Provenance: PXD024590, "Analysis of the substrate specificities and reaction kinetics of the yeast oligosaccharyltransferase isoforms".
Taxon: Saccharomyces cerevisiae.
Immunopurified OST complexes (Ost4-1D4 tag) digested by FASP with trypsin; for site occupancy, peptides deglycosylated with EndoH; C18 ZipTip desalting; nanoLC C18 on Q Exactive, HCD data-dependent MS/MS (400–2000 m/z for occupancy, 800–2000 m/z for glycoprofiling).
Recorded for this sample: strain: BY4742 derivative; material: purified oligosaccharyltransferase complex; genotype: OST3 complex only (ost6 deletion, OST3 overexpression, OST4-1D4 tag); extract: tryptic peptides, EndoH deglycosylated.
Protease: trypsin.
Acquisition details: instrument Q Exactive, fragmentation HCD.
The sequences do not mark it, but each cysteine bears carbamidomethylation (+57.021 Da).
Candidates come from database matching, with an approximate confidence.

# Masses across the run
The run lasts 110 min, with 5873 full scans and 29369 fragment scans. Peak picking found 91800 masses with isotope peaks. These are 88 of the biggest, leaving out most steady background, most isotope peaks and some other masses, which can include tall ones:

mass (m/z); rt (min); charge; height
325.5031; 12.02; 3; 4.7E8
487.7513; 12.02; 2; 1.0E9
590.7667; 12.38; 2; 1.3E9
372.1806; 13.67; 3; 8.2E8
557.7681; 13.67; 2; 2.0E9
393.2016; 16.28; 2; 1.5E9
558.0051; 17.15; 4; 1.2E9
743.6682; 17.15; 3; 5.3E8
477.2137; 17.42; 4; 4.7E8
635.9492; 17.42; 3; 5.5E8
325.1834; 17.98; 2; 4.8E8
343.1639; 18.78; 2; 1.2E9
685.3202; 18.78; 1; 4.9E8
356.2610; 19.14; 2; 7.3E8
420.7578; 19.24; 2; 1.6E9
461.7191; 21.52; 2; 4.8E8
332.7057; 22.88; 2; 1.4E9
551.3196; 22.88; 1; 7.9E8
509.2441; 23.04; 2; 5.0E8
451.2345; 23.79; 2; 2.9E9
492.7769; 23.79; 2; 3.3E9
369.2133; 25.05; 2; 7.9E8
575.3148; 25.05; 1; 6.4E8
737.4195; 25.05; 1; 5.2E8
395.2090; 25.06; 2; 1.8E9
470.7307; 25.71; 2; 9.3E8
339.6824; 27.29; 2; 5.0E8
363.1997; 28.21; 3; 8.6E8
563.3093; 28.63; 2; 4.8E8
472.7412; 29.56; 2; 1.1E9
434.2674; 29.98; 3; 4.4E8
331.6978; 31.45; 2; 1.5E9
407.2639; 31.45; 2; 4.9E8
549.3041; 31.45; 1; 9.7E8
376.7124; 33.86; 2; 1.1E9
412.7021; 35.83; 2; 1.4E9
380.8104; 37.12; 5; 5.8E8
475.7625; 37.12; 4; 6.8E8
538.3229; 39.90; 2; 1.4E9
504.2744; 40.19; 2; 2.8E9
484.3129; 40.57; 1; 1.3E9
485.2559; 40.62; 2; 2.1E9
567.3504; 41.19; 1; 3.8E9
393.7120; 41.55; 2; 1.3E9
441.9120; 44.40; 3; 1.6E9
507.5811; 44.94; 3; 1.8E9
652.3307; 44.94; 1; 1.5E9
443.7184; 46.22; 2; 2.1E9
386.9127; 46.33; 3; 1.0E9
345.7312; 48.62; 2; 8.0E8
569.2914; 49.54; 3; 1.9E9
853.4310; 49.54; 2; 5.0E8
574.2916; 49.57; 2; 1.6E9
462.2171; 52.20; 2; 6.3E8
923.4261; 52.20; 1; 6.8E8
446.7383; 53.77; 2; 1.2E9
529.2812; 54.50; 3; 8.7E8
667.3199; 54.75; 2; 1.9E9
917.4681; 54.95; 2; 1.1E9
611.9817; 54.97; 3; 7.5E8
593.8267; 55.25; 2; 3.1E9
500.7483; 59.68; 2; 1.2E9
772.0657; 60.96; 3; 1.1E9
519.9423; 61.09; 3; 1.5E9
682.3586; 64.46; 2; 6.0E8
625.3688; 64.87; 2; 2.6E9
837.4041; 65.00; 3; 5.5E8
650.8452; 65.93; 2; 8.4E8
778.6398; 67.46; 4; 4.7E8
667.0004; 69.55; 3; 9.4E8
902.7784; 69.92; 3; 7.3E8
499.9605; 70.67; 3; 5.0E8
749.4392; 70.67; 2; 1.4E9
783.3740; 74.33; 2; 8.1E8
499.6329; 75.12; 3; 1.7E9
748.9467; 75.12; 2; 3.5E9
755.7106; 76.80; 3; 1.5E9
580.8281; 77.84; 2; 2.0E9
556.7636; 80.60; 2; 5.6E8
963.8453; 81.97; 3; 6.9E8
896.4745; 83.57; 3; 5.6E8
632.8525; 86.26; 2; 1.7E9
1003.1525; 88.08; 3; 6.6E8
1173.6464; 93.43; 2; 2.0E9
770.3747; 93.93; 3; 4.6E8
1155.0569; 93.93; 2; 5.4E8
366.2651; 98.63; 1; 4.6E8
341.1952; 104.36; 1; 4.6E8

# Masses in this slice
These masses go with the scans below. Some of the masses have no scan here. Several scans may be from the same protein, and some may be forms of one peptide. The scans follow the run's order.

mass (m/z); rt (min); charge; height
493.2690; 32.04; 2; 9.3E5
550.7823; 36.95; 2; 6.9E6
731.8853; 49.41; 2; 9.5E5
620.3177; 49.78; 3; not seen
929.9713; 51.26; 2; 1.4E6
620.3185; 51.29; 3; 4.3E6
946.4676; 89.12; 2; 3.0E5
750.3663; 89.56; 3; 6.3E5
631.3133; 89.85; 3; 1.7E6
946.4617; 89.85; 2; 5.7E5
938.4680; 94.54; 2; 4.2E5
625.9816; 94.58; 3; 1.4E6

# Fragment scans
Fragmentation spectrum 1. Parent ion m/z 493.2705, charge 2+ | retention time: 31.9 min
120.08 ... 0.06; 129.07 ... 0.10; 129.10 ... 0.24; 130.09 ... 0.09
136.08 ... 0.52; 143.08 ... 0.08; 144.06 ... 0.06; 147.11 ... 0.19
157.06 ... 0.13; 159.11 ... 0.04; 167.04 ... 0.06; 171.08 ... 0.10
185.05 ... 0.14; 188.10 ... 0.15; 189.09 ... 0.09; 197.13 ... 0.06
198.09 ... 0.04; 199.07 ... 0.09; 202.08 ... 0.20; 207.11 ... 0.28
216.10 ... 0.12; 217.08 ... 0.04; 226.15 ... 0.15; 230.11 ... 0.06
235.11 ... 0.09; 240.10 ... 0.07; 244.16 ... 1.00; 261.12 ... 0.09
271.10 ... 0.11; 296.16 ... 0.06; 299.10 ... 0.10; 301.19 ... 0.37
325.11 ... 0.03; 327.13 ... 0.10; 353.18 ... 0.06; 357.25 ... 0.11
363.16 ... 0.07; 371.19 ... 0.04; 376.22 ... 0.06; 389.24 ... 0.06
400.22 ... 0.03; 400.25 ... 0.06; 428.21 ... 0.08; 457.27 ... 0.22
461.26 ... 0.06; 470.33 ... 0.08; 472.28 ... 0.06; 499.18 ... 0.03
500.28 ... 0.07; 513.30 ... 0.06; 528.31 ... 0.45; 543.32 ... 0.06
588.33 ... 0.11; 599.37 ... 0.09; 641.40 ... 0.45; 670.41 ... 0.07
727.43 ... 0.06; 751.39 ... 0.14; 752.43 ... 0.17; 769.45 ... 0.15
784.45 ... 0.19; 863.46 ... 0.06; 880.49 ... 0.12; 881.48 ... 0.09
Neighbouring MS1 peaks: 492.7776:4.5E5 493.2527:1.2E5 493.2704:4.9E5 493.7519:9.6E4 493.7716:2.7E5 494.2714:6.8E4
Likeliest peptide: SNGGAELLPK (firm, 99%)
Annotation: 129.10 (y1-H2O) | 130.09 (y1-NH3) | 147.11 (y1) | 185.05 (b2-NH3) | 202.08 (b2) | 226.15 (y2-H2O) | 244.16 (y2) | 299.10 (b4-NH3) | 357.25 (y3) | 371.19 (int. GAEL) | 470.33 (y4) | 499.18 (b6-NH3) | 599.37 (y5) | 670.41 (y6) | 727.43 (y7) | 784.45 (y8) | 880.49 (y9-H2O)

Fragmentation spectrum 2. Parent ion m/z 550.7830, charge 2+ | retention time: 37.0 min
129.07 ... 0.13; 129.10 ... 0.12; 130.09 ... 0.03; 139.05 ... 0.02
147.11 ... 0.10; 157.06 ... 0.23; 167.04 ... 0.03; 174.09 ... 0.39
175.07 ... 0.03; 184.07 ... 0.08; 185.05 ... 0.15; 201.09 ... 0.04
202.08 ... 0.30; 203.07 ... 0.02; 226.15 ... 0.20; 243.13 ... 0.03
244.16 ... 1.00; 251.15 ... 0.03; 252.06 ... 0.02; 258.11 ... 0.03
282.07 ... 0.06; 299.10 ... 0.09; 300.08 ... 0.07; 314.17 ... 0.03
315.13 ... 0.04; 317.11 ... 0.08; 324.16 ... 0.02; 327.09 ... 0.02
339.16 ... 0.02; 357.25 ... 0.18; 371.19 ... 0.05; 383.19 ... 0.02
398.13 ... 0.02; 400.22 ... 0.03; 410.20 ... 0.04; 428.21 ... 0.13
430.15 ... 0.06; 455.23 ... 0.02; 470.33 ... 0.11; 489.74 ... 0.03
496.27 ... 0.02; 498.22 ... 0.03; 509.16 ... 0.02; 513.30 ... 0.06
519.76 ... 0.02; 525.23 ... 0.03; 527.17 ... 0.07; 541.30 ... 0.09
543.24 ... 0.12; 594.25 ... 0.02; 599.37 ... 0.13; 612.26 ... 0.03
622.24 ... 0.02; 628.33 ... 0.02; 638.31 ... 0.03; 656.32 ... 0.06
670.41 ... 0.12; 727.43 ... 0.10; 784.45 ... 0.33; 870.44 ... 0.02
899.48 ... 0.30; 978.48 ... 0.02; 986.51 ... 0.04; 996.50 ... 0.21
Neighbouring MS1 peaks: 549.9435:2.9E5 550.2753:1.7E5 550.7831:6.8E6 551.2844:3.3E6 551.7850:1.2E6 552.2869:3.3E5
Against scan 1, the neutral mass is about 115.02 Da heavier. The peaks in common include that scan's y1, y2, y3, y4, y5, y6, y7 and y8. Shifted by that mass: scan 1's b2 to 317.11 (b3 here).
Likeliest peptide: NSN[Deamidated]GGAELLPK (firm, 99%)
Annotation: 129.07 (int. GA) | 129.10 (y1-H2O) | 130.09 (y1-NH3) | 147.11 (y1) | 174.09 (a2) | 175.07 (int. SN[Deamidated]-CO) | 184.07 (b2-H2O) | 185.05 (b2-NH3) | 201.09 (int. AE) | 202.08 (b2) | 203.07 (int. SN[Deamidated]) | 226.15 (y2-H2O) | 243.13 (int. EL) | 244.16 (y2) | 258.11 (int. GAE) | 299.10 (b3-H2O) | 300.08 (b3-NH3) | 314.17 (int. AEL) | 315.13 (int. GGAE) | 317.11 (b3) | 357.25 (y3) | 371.19 (int. GAEL) | 470.33 (y4) | 599.37 (y5) | 670.41 (y6) | 727.43 (y7) | 784.45 (y8) | 899.48 (y9) | 986.51 (y10)

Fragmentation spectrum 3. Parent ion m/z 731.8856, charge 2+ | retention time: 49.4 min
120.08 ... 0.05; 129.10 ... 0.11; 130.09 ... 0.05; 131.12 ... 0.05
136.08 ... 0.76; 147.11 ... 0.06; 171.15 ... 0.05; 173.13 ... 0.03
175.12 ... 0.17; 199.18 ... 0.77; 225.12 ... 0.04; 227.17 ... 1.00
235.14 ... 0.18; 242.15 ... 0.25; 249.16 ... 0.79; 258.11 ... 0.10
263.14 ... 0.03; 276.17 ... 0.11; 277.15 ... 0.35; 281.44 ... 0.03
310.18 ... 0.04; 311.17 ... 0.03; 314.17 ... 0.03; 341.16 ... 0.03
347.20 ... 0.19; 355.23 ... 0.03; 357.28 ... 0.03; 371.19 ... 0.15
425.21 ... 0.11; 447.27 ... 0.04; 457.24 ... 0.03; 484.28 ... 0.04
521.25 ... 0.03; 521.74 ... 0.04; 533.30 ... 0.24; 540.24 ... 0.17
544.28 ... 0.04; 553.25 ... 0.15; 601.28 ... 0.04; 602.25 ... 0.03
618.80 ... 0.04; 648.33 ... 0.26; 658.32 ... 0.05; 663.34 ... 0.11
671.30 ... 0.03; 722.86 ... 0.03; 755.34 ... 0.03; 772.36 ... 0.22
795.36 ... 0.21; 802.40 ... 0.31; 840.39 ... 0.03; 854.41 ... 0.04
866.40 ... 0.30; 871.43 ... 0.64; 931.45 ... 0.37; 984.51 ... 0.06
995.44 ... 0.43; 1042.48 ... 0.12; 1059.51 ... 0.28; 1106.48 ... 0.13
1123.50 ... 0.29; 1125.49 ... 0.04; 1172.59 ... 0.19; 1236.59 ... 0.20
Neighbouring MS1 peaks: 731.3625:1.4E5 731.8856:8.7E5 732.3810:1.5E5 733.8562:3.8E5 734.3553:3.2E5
Likeliest peptide: ILIQEAM[Oxidation]DSVATR (firm, 99%)
Annotation: 175.12 (y1) | 199.18 (a2) | 227.17 (b2) | 242.15 (int. IQ) | 258.11 (int. QE) | 276.17 (y2) | 347.20 (y3) | 355.23 (int. LIQ) | 371.19 (int. IQE) | 484.28 (int. LIQE) | 533.30 (y5) | 553.25 (y10-H2O²⁺) | 618.80 (y11²⁺) | 648.33 (y6) | 795.36 (y7) | 802.40 (y8-CH4SO) | 866.40 (y8) | 931.45 (y9-CH4SO) | 995.44 (y9) | 1059.51 (y10-CH4SO) | 1106.48 (y10-NH3) | 1123.50 (y10) | 1172.59 (y11-CH4SO) | 1236.59 (y11)

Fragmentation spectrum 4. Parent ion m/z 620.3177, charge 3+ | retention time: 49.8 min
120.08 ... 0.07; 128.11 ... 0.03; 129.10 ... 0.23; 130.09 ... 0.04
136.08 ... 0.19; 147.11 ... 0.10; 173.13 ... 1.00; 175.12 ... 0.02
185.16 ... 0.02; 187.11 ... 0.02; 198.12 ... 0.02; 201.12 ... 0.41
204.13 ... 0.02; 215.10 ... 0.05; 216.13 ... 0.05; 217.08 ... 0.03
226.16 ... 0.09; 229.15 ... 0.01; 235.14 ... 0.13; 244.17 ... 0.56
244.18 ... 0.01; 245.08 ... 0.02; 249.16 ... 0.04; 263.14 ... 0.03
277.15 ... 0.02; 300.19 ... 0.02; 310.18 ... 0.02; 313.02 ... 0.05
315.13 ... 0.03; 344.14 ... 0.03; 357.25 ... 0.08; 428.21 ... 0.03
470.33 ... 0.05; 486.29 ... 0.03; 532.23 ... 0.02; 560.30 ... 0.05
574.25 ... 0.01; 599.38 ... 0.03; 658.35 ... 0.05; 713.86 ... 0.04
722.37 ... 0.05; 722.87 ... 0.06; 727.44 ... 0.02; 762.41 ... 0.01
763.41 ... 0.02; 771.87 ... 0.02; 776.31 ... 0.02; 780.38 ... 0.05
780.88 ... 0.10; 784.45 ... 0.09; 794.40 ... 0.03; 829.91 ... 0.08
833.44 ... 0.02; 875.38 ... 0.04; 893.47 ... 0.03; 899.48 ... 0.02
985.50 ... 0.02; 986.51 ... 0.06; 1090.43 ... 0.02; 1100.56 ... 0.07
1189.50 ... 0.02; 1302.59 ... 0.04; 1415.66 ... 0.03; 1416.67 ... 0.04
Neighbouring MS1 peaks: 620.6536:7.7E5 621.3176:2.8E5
Against scan 2, the neutral mass is about 758.38 Da heavier. Recurring here: that scan's y2, y3, y4, y5, y7, y8, y9 and y10.
Likeliest peptide: SLVDESKNSN[Deamidated]GGAELLPK (firm, 99%)
Annotation: 129.10 (y1-H2O) | 130.09 (y1-NH3) | 147.11 (y1) | 173.13 (a2) | 187.11 (int. VD-CO) | 198.12 (int. SK-H2O) | 201.12 (b2) | 215.10 (int. VD) | 216.13 (int. SK) | 217.08 (int. ES) | 226.16 (y2-H2O) | 244.17 (y2) | 245.08 (int. DE) | 300.19 (b3) | 315.13 (int. GGAE) | 344.14 (int. VDE) | 357.25 (y3) | 428.21 (b8-H2O²⁺) | 470.33 (y4) | 599.38 (y5) | 658.35 (y13²⁺) | 713.86 (y14-H2O²⁺) | 722.87 (y14²⁺) | 727.44 (y7) | 771.87 (y15-NH3²⁺) | 780.38 (y15²⁺) | 784.45 (y8) | 829.91 (y16²⁺) | 899.48 (y9) | 986.51 (y10) | 1100.56 (y11)

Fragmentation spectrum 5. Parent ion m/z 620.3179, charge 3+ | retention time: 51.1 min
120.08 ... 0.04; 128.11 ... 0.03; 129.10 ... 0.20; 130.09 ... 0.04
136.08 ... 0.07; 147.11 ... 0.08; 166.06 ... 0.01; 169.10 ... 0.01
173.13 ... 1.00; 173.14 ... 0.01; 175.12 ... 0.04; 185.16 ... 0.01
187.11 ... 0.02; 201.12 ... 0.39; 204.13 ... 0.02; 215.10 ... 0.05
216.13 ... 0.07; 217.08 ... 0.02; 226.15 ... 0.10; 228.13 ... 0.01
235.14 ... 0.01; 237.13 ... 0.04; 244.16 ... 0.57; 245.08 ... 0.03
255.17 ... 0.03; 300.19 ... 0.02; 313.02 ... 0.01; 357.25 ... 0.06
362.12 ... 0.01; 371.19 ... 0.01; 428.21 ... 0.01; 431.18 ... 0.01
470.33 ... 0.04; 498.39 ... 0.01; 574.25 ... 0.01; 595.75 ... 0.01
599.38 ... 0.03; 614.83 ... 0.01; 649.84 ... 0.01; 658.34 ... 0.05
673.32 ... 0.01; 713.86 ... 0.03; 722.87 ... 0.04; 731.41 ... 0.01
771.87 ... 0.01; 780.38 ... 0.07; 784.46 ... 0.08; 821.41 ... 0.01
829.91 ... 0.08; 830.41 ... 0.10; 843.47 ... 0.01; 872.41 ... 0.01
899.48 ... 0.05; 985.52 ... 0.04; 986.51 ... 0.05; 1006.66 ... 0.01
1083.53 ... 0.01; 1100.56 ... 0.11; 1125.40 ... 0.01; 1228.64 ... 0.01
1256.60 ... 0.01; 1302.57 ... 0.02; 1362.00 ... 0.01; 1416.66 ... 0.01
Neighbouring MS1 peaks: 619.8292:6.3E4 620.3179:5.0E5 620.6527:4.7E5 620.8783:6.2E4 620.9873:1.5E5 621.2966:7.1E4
Same precursor as scan 4. The peaks in common include that scan's y8, y9, y10, y11, y13²⁺, y14²⁺, y15²⁺ and y16²⁺.
Likeliest peptide: SLVDESKNSN[Deamidated]GGAELLPK (firm, 99%)
Annotation: 129.10 (y1-H2O) | 130.09 (y1-NH3) | 147.11 (y1) | 173.13 (a2) | 187.11 (int. VD-CO) | 201.12 (b2) | 215.10 (int. VD) | 216.13 (int. SK) | 217.08 (int. ES) | 226.15 (y2-H2O) | 244.16 (y2) | 245.08 (int. DE) | 300.19 (b3) | 357.25 (y3) | 371.19 (b7-H2O²⁺) | 428.21 (b8-H2O²⁺) | 431.18 (int. VDES) | 470.33 (y4) | 599.38 (y5) | 614.83 (y12²⁺) | 658.34 (y13²⁺) | 713.86 (y14-H2O²⁺) | 722.87 (y14²⁺) | 771.87 (y15-NH3²⁺) | 780.38 (y15²⁺) | 784.46 (y8) | 829.91 (y16²⁺) | 830.41 (y16²⁺ iso1) | 899.48 (y9) | 986.51 (y10) | 1083.53 (y11-NH3) | 1100.56 (y11) | 1228.64 (y12)

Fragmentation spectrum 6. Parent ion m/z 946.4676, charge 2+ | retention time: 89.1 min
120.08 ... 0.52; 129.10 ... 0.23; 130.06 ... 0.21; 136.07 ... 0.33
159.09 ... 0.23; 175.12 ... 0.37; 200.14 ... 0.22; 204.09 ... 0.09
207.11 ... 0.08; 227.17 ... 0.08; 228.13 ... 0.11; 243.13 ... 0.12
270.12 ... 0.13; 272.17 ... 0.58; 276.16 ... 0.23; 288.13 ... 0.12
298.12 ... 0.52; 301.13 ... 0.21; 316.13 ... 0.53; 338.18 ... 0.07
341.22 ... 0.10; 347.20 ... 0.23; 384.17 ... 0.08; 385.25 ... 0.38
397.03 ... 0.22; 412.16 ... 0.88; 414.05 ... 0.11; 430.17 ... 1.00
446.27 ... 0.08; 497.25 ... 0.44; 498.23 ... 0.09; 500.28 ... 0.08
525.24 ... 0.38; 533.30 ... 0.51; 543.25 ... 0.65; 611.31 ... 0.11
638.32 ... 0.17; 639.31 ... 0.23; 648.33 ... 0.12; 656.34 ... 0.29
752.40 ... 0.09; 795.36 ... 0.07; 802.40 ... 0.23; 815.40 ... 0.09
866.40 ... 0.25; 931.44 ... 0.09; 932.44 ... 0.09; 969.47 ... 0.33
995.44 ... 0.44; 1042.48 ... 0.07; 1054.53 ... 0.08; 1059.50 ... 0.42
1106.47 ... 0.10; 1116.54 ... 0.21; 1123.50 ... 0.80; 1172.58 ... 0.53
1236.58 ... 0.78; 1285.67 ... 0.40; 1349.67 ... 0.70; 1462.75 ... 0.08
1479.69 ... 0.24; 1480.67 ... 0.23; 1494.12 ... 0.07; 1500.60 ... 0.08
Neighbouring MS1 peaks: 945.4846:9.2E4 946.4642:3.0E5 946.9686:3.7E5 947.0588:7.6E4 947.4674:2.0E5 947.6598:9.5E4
Relative to scan 3, this peptide measures about 429.16 Da heavier. Recurring here: that scan's y3, y5, y6, y7, y8, y9, y10 and y11. Moved by the same mass: scan 3's b2 to 656.34 (b5 here).
Likeliest peptide: EWNILIQEAM[Oxidation]DSVATR (firm, 99%)
Annotation: 159.09 (imm(W)) | 175.12 (y1) | 200.14 (int. NI-CO) | 227.17 (int. IL) | 228.13 (int. NI) | 276.16 (y2) | 288.13 (a2) | 298.12 (b2-H2O) | 301.13 (int. WN) | 316.13 (b2) | 341.22 (int. NIL) | 347.20 (y3) | 412.16 (b3-H2O) | 430.17 (b3) | 446.27 (y4) | 498.23 (y9²⁺) | 525.24 (b4-H2O) | 533.30 (y5) | 543.25 (b4) | 638.32 (b5-H2O) | 639.31 (b5-NH3) | 648.33 (y6) | 656.34 (b5) | 752.40 (b6-NH3) | 795.36 (y7) | 802.40 (y8-CH4SO) | 866.40 (y8) | 931.44 (y9-CH4SO) | 932.44 (y9-CH4SO iso1) | 995.44 (y9) | 1059.50 (y10-CH4SO) | 1106.47 (y10-NH3) | 1123.50 (y10) | 1172.58 (y11-CH4SO) | 1236.58 (y11) | 1285.67 (y12-CH4SO) | 1349.67 (y12) | 1462.75 (y13)

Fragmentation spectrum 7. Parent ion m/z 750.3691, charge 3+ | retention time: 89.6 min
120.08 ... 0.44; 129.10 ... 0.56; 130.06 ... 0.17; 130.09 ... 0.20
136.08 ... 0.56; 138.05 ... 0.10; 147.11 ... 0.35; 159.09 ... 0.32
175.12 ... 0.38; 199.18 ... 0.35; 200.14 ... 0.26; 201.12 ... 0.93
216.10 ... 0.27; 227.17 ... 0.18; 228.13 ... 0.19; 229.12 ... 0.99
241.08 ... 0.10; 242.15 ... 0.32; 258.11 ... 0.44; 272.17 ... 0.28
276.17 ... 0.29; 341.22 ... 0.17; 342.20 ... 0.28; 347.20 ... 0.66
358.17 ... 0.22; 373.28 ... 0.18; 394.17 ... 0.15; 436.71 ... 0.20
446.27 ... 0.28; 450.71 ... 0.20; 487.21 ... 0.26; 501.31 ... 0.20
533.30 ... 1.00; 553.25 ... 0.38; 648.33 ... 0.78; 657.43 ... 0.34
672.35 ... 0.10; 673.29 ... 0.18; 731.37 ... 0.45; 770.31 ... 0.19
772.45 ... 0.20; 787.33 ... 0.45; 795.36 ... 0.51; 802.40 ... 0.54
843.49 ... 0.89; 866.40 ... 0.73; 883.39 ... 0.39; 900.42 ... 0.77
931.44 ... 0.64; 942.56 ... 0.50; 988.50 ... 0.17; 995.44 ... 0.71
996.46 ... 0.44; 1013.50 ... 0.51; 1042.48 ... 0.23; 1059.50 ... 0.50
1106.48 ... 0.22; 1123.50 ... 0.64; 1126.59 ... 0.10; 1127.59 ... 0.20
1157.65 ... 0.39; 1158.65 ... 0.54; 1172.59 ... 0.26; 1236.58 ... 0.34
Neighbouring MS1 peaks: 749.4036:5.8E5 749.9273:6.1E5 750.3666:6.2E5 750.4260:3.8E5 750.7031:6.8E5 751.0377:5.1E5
Against scan 6, the neutral mass is about 357.16 Da heavier. Shared peaks include scan 6's y4, y5, y6, y7, y8, y9, y10 and y11. Shifted by that mass: scan 6's b2 to 673.29 (b5 here), b3 to 787.33 (b6 here), b4 to 900.42 (b7 here), b5 to 1013.50 (b8 here).
Likeliest peptide: DNKEWNILIQEAM[Oxidation]DSVATR (firm, 99%)
Annotation: 159.09 (imm(W)) | 175.12 (y1) | 199.18 (int. IL-CO) | 200.14 (int. NI-CO) | 227.17 (int. IL) | 228.13 (int. NI) | 242.15 (int. IQ) | 258.11 (int. QE) | 276.17 (y2) | 341.22 (int. NIL) | 347.20 (y3) | 358.17 (b3) | 394.17 (b6²⁺) | 446.27 (y4) | 450.71 (b7²⁺) | 487.21 (b4) | 533.30 (y5) | 553.25 (y10-H2O²⁺) | 648.33 (y6) | 673.29 (b5) | 731.37 (y7-CH4SO) | 770.31 (b6-NH3) | 787.33 (b6) | 795.36 (y7) | 802.40 (y8-CH4SO) | 866.40 (y8) | 883.39 (b7-NH3) | 900.42 (b7) | 931.44 (y9-CH4SO) | 995.44 (y9) | 1013.50 (b8) | 1059.50 (y10-CH4SO) | 1106.48 (y10-NH3) | 1123.50 (y10) | 1126.59 (b9) | 1172.59 (y11-CH4SO) | 1236.58 (y11)

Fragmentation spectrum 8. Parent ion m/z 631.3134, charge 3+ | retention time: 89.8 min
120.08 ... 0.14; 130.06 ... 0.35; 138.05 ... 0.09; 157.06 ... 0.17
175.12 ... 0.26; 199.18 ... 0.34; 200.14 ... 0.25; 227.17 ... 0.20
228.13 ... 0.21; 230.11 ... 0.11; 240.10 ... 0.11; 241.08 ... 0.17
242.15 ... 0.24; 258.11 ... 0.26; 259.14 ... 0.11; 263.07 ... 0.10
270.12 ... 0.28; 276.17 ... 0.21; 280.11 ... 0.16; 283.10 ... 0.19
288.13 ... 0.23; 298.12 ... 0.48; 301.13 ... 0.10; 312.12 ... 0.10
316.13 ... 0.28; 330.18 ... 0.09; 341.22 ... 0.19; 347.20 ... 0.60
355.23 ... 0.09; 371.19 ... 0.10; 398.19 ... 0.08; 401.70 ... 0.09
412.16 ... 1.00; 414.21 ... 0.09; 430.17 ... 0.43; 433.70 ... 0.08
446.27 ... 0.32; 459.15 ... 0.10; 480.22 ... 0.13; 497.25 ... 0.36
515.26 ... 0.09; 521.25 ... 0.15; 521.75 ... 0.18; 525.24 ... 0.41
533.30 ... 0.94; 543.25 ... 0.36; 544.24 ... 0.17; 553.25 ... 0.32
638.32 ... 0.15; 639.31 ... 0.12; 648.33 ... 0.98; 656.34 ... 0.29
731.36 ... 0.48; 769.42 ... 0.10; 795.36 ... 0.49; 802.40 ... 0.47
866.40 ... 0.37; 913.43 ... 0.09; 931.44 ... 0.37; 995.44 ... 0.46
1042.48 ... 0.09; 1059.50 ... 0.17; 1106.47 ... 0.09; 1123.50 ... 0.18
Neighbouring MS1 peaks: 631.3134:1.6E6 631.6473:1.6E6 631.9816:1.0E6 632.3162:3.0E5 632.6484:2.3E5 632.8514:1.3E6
Same neutral mass as scan 6, at another charge. The peaks in common include that scan's y3, y4, y5, y6, y7, y8, y9 and y10.
Likeliest peptide: EWNILIQEAM[Oxidation]DSVATR (firm, 99%)
Annotation: 175.12 (y1) | 199.18 (int. IL-CO) | 200.14 (int. NI-CO) | 227.17 (int. IL) | 228.13 (int. NI) | 230.11 (int. QE-CO) | 240.10 (int. QE-H2O) | 242.15 (int. IQ) | 258.11 (int. QE) | 259.14 (y2-NH3) | 263.07 (int. M[Oxidation]D) | 276.17 (y2) | 288.13 (a2) | 298.12 (b2-H2O) | 301.13 (int. WN) | 316.13 (b2) | 330.18 (y3-NH3) | 341.22 (int. NIL) | 347.20 (y3) | 355.23 (int. LIQ) | 371.19 (int. IQE) | 398.19 (y7²⁺) | 401.70 (y8-CH4SO²⁺) | 412.16 (b3-H2O) | 414.21 (int. WNI) | 430.17 (b3) | 433.70 (y8²⁺) | 446.27 (y4) | 515.26 (a4) | 525.24 (b4-H2O) | 533.30 (y5) | 543.25 (b4) | 553.25 (y10-H2O²⁺) | 638.32 (b5-H2O) | 639.31 (b5-NH3) | 648.33 (y6) | 656.34 (b5) | 731.36 (y7-CH4SO) | 769.42 (b6) | 795.36 (y7) | 802.40 (y8-CH4SO) | 866.40 (y8) | 931.44 (y9-CH4SO) | 995.44 (y9) | 1059.50 (y10-CH4SO) | 1106.47 (y10-NH3) | 1123.50 (y10)

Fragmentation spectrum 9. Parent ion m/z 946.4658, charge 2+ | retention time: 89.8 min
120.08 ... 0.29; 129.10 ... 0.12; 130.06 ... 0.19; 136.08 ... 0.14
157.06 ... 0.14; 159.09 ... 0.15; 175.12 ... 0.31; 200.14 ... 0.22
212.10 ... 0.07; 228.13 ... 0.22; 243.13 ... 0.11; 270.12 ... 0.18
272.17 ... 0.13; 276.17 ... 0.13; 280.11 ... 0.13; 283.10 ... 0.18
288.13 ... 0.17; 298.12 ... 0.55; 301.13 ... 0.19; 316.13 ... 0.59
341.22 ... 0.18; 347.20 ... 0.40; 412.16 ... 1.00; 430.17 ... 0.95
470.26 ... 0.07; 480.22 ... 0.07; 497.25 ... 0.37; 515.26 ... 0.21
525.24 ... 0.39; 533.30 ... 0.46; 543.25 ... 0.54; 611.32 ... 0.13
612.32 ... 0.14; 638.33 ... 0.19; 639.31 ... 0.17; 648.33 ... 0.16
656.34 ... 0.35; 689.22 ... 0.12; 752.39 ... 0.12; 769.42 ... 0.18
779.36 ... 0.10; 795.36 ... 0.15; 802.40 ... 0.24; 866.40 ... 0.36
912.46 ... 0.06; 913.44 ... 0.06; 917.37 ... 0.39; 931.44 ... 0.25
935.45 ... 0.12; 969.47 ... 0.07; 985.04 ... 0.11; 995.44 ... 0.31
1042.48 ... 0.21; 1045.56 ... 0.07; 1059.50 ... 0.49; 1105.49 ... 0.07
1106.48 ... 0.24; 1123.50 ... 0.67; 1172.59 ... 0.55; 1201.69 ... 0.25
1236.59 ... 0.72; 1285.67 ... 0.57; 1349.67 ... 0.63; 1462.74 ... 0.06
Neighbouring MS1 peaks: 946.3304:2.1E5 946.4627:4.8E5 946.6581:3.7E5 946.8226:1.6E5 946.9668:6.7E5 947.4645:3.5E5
The same neutral mass as scan 8, at another charge and at about the same time. Shared peaks include that scan's y2, y3, y5, y6, y7, y8, y9 and y10.
Likeliest peptide: EWNILIQEAM[Oxidation]DSVATR (firm, 99%)
Annotation: 159.09 (imm(W)) | 175.12 (y1) | 200.14 (int. NI-CO) | 228.13 (int. NI) | 276.17 (y2) | 288.13 (a2) | 298.12 (b2-H2O) | 301.13 (int. WN) | 316.13 (b2) | 341.22 (int. NIL) | 347.20 (y3) | 412.16 (b3-H2O) | 430.17 (b3) | 515.26 (a4) | 525.24 (b4-H2O) | 533.30 (y5) | 543.25 (b4) | 638.33 (b5-H2O) | 639.31 (b5-NH3) | 648.33 (y6) | 656.34 (b5) | 752.39 (b6-NH3) | 769.42 (b6) | 795.36 (y7) | 802.40 (y8-CH4SO) | 866.40 (y8) | 931.44 (y9-CH4SO) | 995.44 (y9) | 1059.50 (y10-CH4SO) | 1105.49 (y10-H2O) | 1106.48 (y10-NH3) | 1123.50 (y10) | 1172.59 (y11-CH4SO) | 1236.59 (y11) | 1285.67 (y12-CH4SO) | 1349.67 (y12) | 1462.74 (y13)

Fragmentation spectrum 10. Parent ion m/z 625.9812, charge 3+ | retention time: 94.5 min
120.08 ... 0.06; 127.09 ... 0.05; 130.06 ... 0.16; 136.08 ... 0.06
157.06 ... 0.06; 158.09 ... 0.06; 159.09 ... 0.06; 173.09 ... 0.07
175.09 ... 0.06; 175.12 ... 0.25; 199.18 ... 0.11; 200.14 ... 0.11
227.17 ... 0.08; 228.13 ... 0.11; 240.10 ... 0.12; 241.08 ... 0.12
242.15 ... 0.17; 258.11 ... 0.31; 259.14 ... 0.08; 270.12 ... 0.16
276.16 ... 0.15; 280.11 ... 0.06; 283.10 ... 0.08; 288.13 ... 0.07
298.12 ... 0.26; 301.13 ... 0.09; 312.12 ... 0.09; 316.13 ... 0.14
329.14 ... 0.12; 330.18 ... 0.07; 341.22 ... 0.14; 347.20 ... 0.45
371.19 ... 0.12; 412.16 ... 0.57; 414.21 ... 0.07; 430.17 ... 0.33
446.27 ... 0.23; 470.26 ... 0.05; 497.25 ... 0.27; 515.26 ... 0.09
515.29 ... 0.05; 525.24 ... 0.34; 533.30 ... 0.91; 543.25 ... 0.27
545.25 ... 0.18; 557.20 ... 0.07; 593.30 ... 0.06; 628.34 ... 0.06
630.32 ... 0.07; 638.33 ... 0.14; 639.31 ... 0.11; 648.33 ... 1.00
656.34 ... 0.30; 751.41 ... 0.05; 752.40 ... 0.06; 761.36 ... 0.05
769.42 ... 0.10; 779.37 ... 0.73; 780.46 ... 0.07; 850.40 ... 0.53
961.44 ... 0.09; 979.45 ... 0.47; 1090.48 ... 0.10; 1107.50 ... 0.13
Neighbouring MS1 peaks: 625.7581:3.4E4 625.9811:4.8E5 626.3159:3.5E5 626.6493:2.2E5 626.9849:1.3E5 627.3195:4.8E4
Relative to scan 9, the neutral mass is about 16.00 Da lighter. The peaks in common include that scan's b4, b5, b6, y1, y2, y3, y5 and y6. Moved by the same mass: scan 9's y7 to 779.37, y8 to 850.40, y9 to 979.45, y10 to 1107.50.
Likeliest peptide: EWNILIQEAMDSVATR (firm, 99%)
Annotation: 158.09 (y1-NH3) | 159.09 (imm(W)) | 173.09 (int. AT) | 175.12 (y1) | 199.18 (int. IL-CO) | 200.14 (int. NI-CO) | 227.17 (int. IL) | 228.13 (int. NI) | 240.10 (int. QE-H2O) | 242.15 (int. IQ) | 258.11 (int. QE) | 259.14 (y2-NH3) | 276.16 (y2) | 288.13 (a2) | 298.12 (b2-H2O) | 301.13 (int. WN) | 316.13 (b2) | 329.14 (int. QEA) | 330.18 (y3-NH3) | 341.22 (int. NIL) | 347.20 (y3) | 371.19 (int. IQE) | 412.16 (b3-H2O) | 414.21 (int. WNI) | 430.17 (b3) | 446.27 (y4) | 515.26 (a4) | 515.29 (y5-H2O) | 525.24 (b4-H2O) | 533.30 (y5) | 543.25 (b4) | 545.25 (y10-H2O²⁺) | 628.34 (a5) | 630.32 (y6-H2O) | 638.33 (b5-H2O) | 639.31 (b5-NH3) | 648.33 (y6) | 656.34 (b5) | 751.41 (b6-H2O) | 752.40 (b6-NH3) | 761.36 (y7-H2O) | 769.42 (b6) | 779.37 (y7) | 850.40 (y8) | 961.44 (y9-H2O) | 979.45 (y9) | 1090.48 (y10-NH3) | 1107.50 (y10)

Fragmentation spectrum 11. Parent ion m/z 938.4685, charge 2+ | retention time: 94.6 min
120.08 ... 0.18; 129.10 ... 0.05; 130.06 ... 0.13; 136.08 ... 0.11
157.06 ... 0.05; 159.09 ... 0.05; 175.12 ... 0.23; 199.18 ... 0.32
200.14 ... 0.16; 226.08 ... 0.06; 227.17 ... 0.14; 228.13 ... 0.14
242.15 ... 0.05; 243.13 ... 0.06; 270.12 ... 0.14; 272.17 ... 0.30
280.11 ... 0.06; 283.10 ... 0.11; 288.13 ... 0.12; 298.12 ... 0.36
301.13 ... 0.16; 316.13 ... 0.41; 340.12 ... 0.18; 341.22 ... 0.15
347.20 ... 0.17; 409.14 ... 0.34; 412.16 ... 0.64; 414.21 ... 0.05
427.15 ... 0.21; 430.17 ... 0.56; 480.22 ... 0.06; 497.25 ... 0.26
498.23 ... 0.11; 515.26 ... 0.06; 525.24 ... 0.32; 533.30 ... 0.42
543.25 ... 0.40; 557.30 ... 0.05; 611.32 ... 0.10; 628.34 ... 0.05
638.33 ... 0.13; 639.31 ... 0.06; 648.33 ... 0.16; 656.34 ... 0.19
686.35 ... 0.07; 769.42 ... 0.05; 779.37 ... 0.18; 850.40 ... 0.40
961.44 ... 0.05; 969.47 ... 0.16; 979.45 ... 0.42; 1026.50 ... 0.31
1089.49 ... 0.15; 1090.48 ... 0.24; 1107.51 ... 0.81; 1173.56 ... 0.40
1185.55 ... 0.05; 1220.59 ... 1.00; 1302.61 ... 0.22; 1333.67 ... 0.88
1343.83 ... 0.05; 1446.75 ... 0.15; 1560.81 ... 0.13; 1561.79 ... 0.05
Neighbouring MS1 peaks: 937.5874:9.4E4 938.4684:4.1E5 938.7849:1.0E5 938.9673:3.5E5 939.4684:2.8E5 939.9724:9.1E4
Same neutral mass as scan 10, in a different charge state and at about the same time. Shared peaks include that scan's y1, y3, y5, y6, y7, y8, y9 and y10.
Likeliest peptide: EWNILIQEAMDSVATR (firm, 99%)
Annotation: 159.09 (imm(W)) | 175.12 (y1) | 199.18 (int. IL-CO) | 200.14 (int. NI-CO) | 227.17 (int. IL) | 228.13 (int. NI) | 242.15 (int. IQ) | 288.13 (a2) | 298.12 (b2-H2O) | 301.13 (int. WN) | 316.13 (b2) | 341.22 (int. NIL) | 347.20 (y3) | 412.16 (b3-H2O) | 414.21 (int. WNI) | 430.17 (b3) | 515.26 (a4) | 525.24 (b4-H2O) | 533.30 (y5) | 543.25 (b4) | 628.34 (a5) | 638.33 (b5-H2O) | 639.31 (b5-NH3) | 648.33 (y6) | 656.34 (b5) | 769.42 (b6) | 779.37 (y7) | 850.40 (y8) | 961.44 (y9-H2O) | 979.45 (y9) | 1089.49 (y10-H2O) | 1090.48 (y10-NH3) | 1107.51 (y10) | 1220.59 (y11) | 1333.67 (y12) | 1446.75 (y13) | 1560.81 (y14)

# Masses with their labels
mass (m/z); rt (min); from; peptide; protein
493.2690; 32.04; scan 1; SNGGAELLPK; CHO2
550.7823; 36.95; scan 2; NSN[Deamidated]GGAELLPK; CHO2
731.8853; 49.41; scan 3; ILIQEAM[Oxidation]DSVATR; CHO2
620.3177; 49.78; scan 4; SLVDESKNSN[Deamidated]GGAELLPK; CHO2
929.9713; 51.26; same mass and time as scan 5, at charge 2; SLVDESKNSN[Deamidated]GGAELLPK; CHO2
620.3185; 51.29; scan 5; SLVDESKNSN[Deamidated]GGAELLPK; CHO2
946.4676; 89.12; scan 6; EWNILIQEAM[Oxidation]DSVATR; CHO2
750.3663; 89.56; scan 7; DNKEWNILIQEAM[Oxidation]DSVATR; CHO2
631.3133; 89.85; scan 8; EWNILIQEAM[Oxidation]DSVATR; CHO2
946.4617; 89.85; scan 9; EWNILIQEAM[Oxidation]DSVATR; CHO2
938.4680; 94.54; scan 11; EWNILIQEAMDSVATR; CHO2
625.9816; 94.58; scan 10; EWNILIQEAMDSVATR; CHO2

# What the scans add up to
- Scans 1, 2, 3, 4, 5, 6, 7, 8, 9, 10 and 11: 6 peptides of Phosphatidylethanolamine N-methyltransferase (CHO2, P05374). These scans cover residues 611-628 and 632-650 of its 869 residues.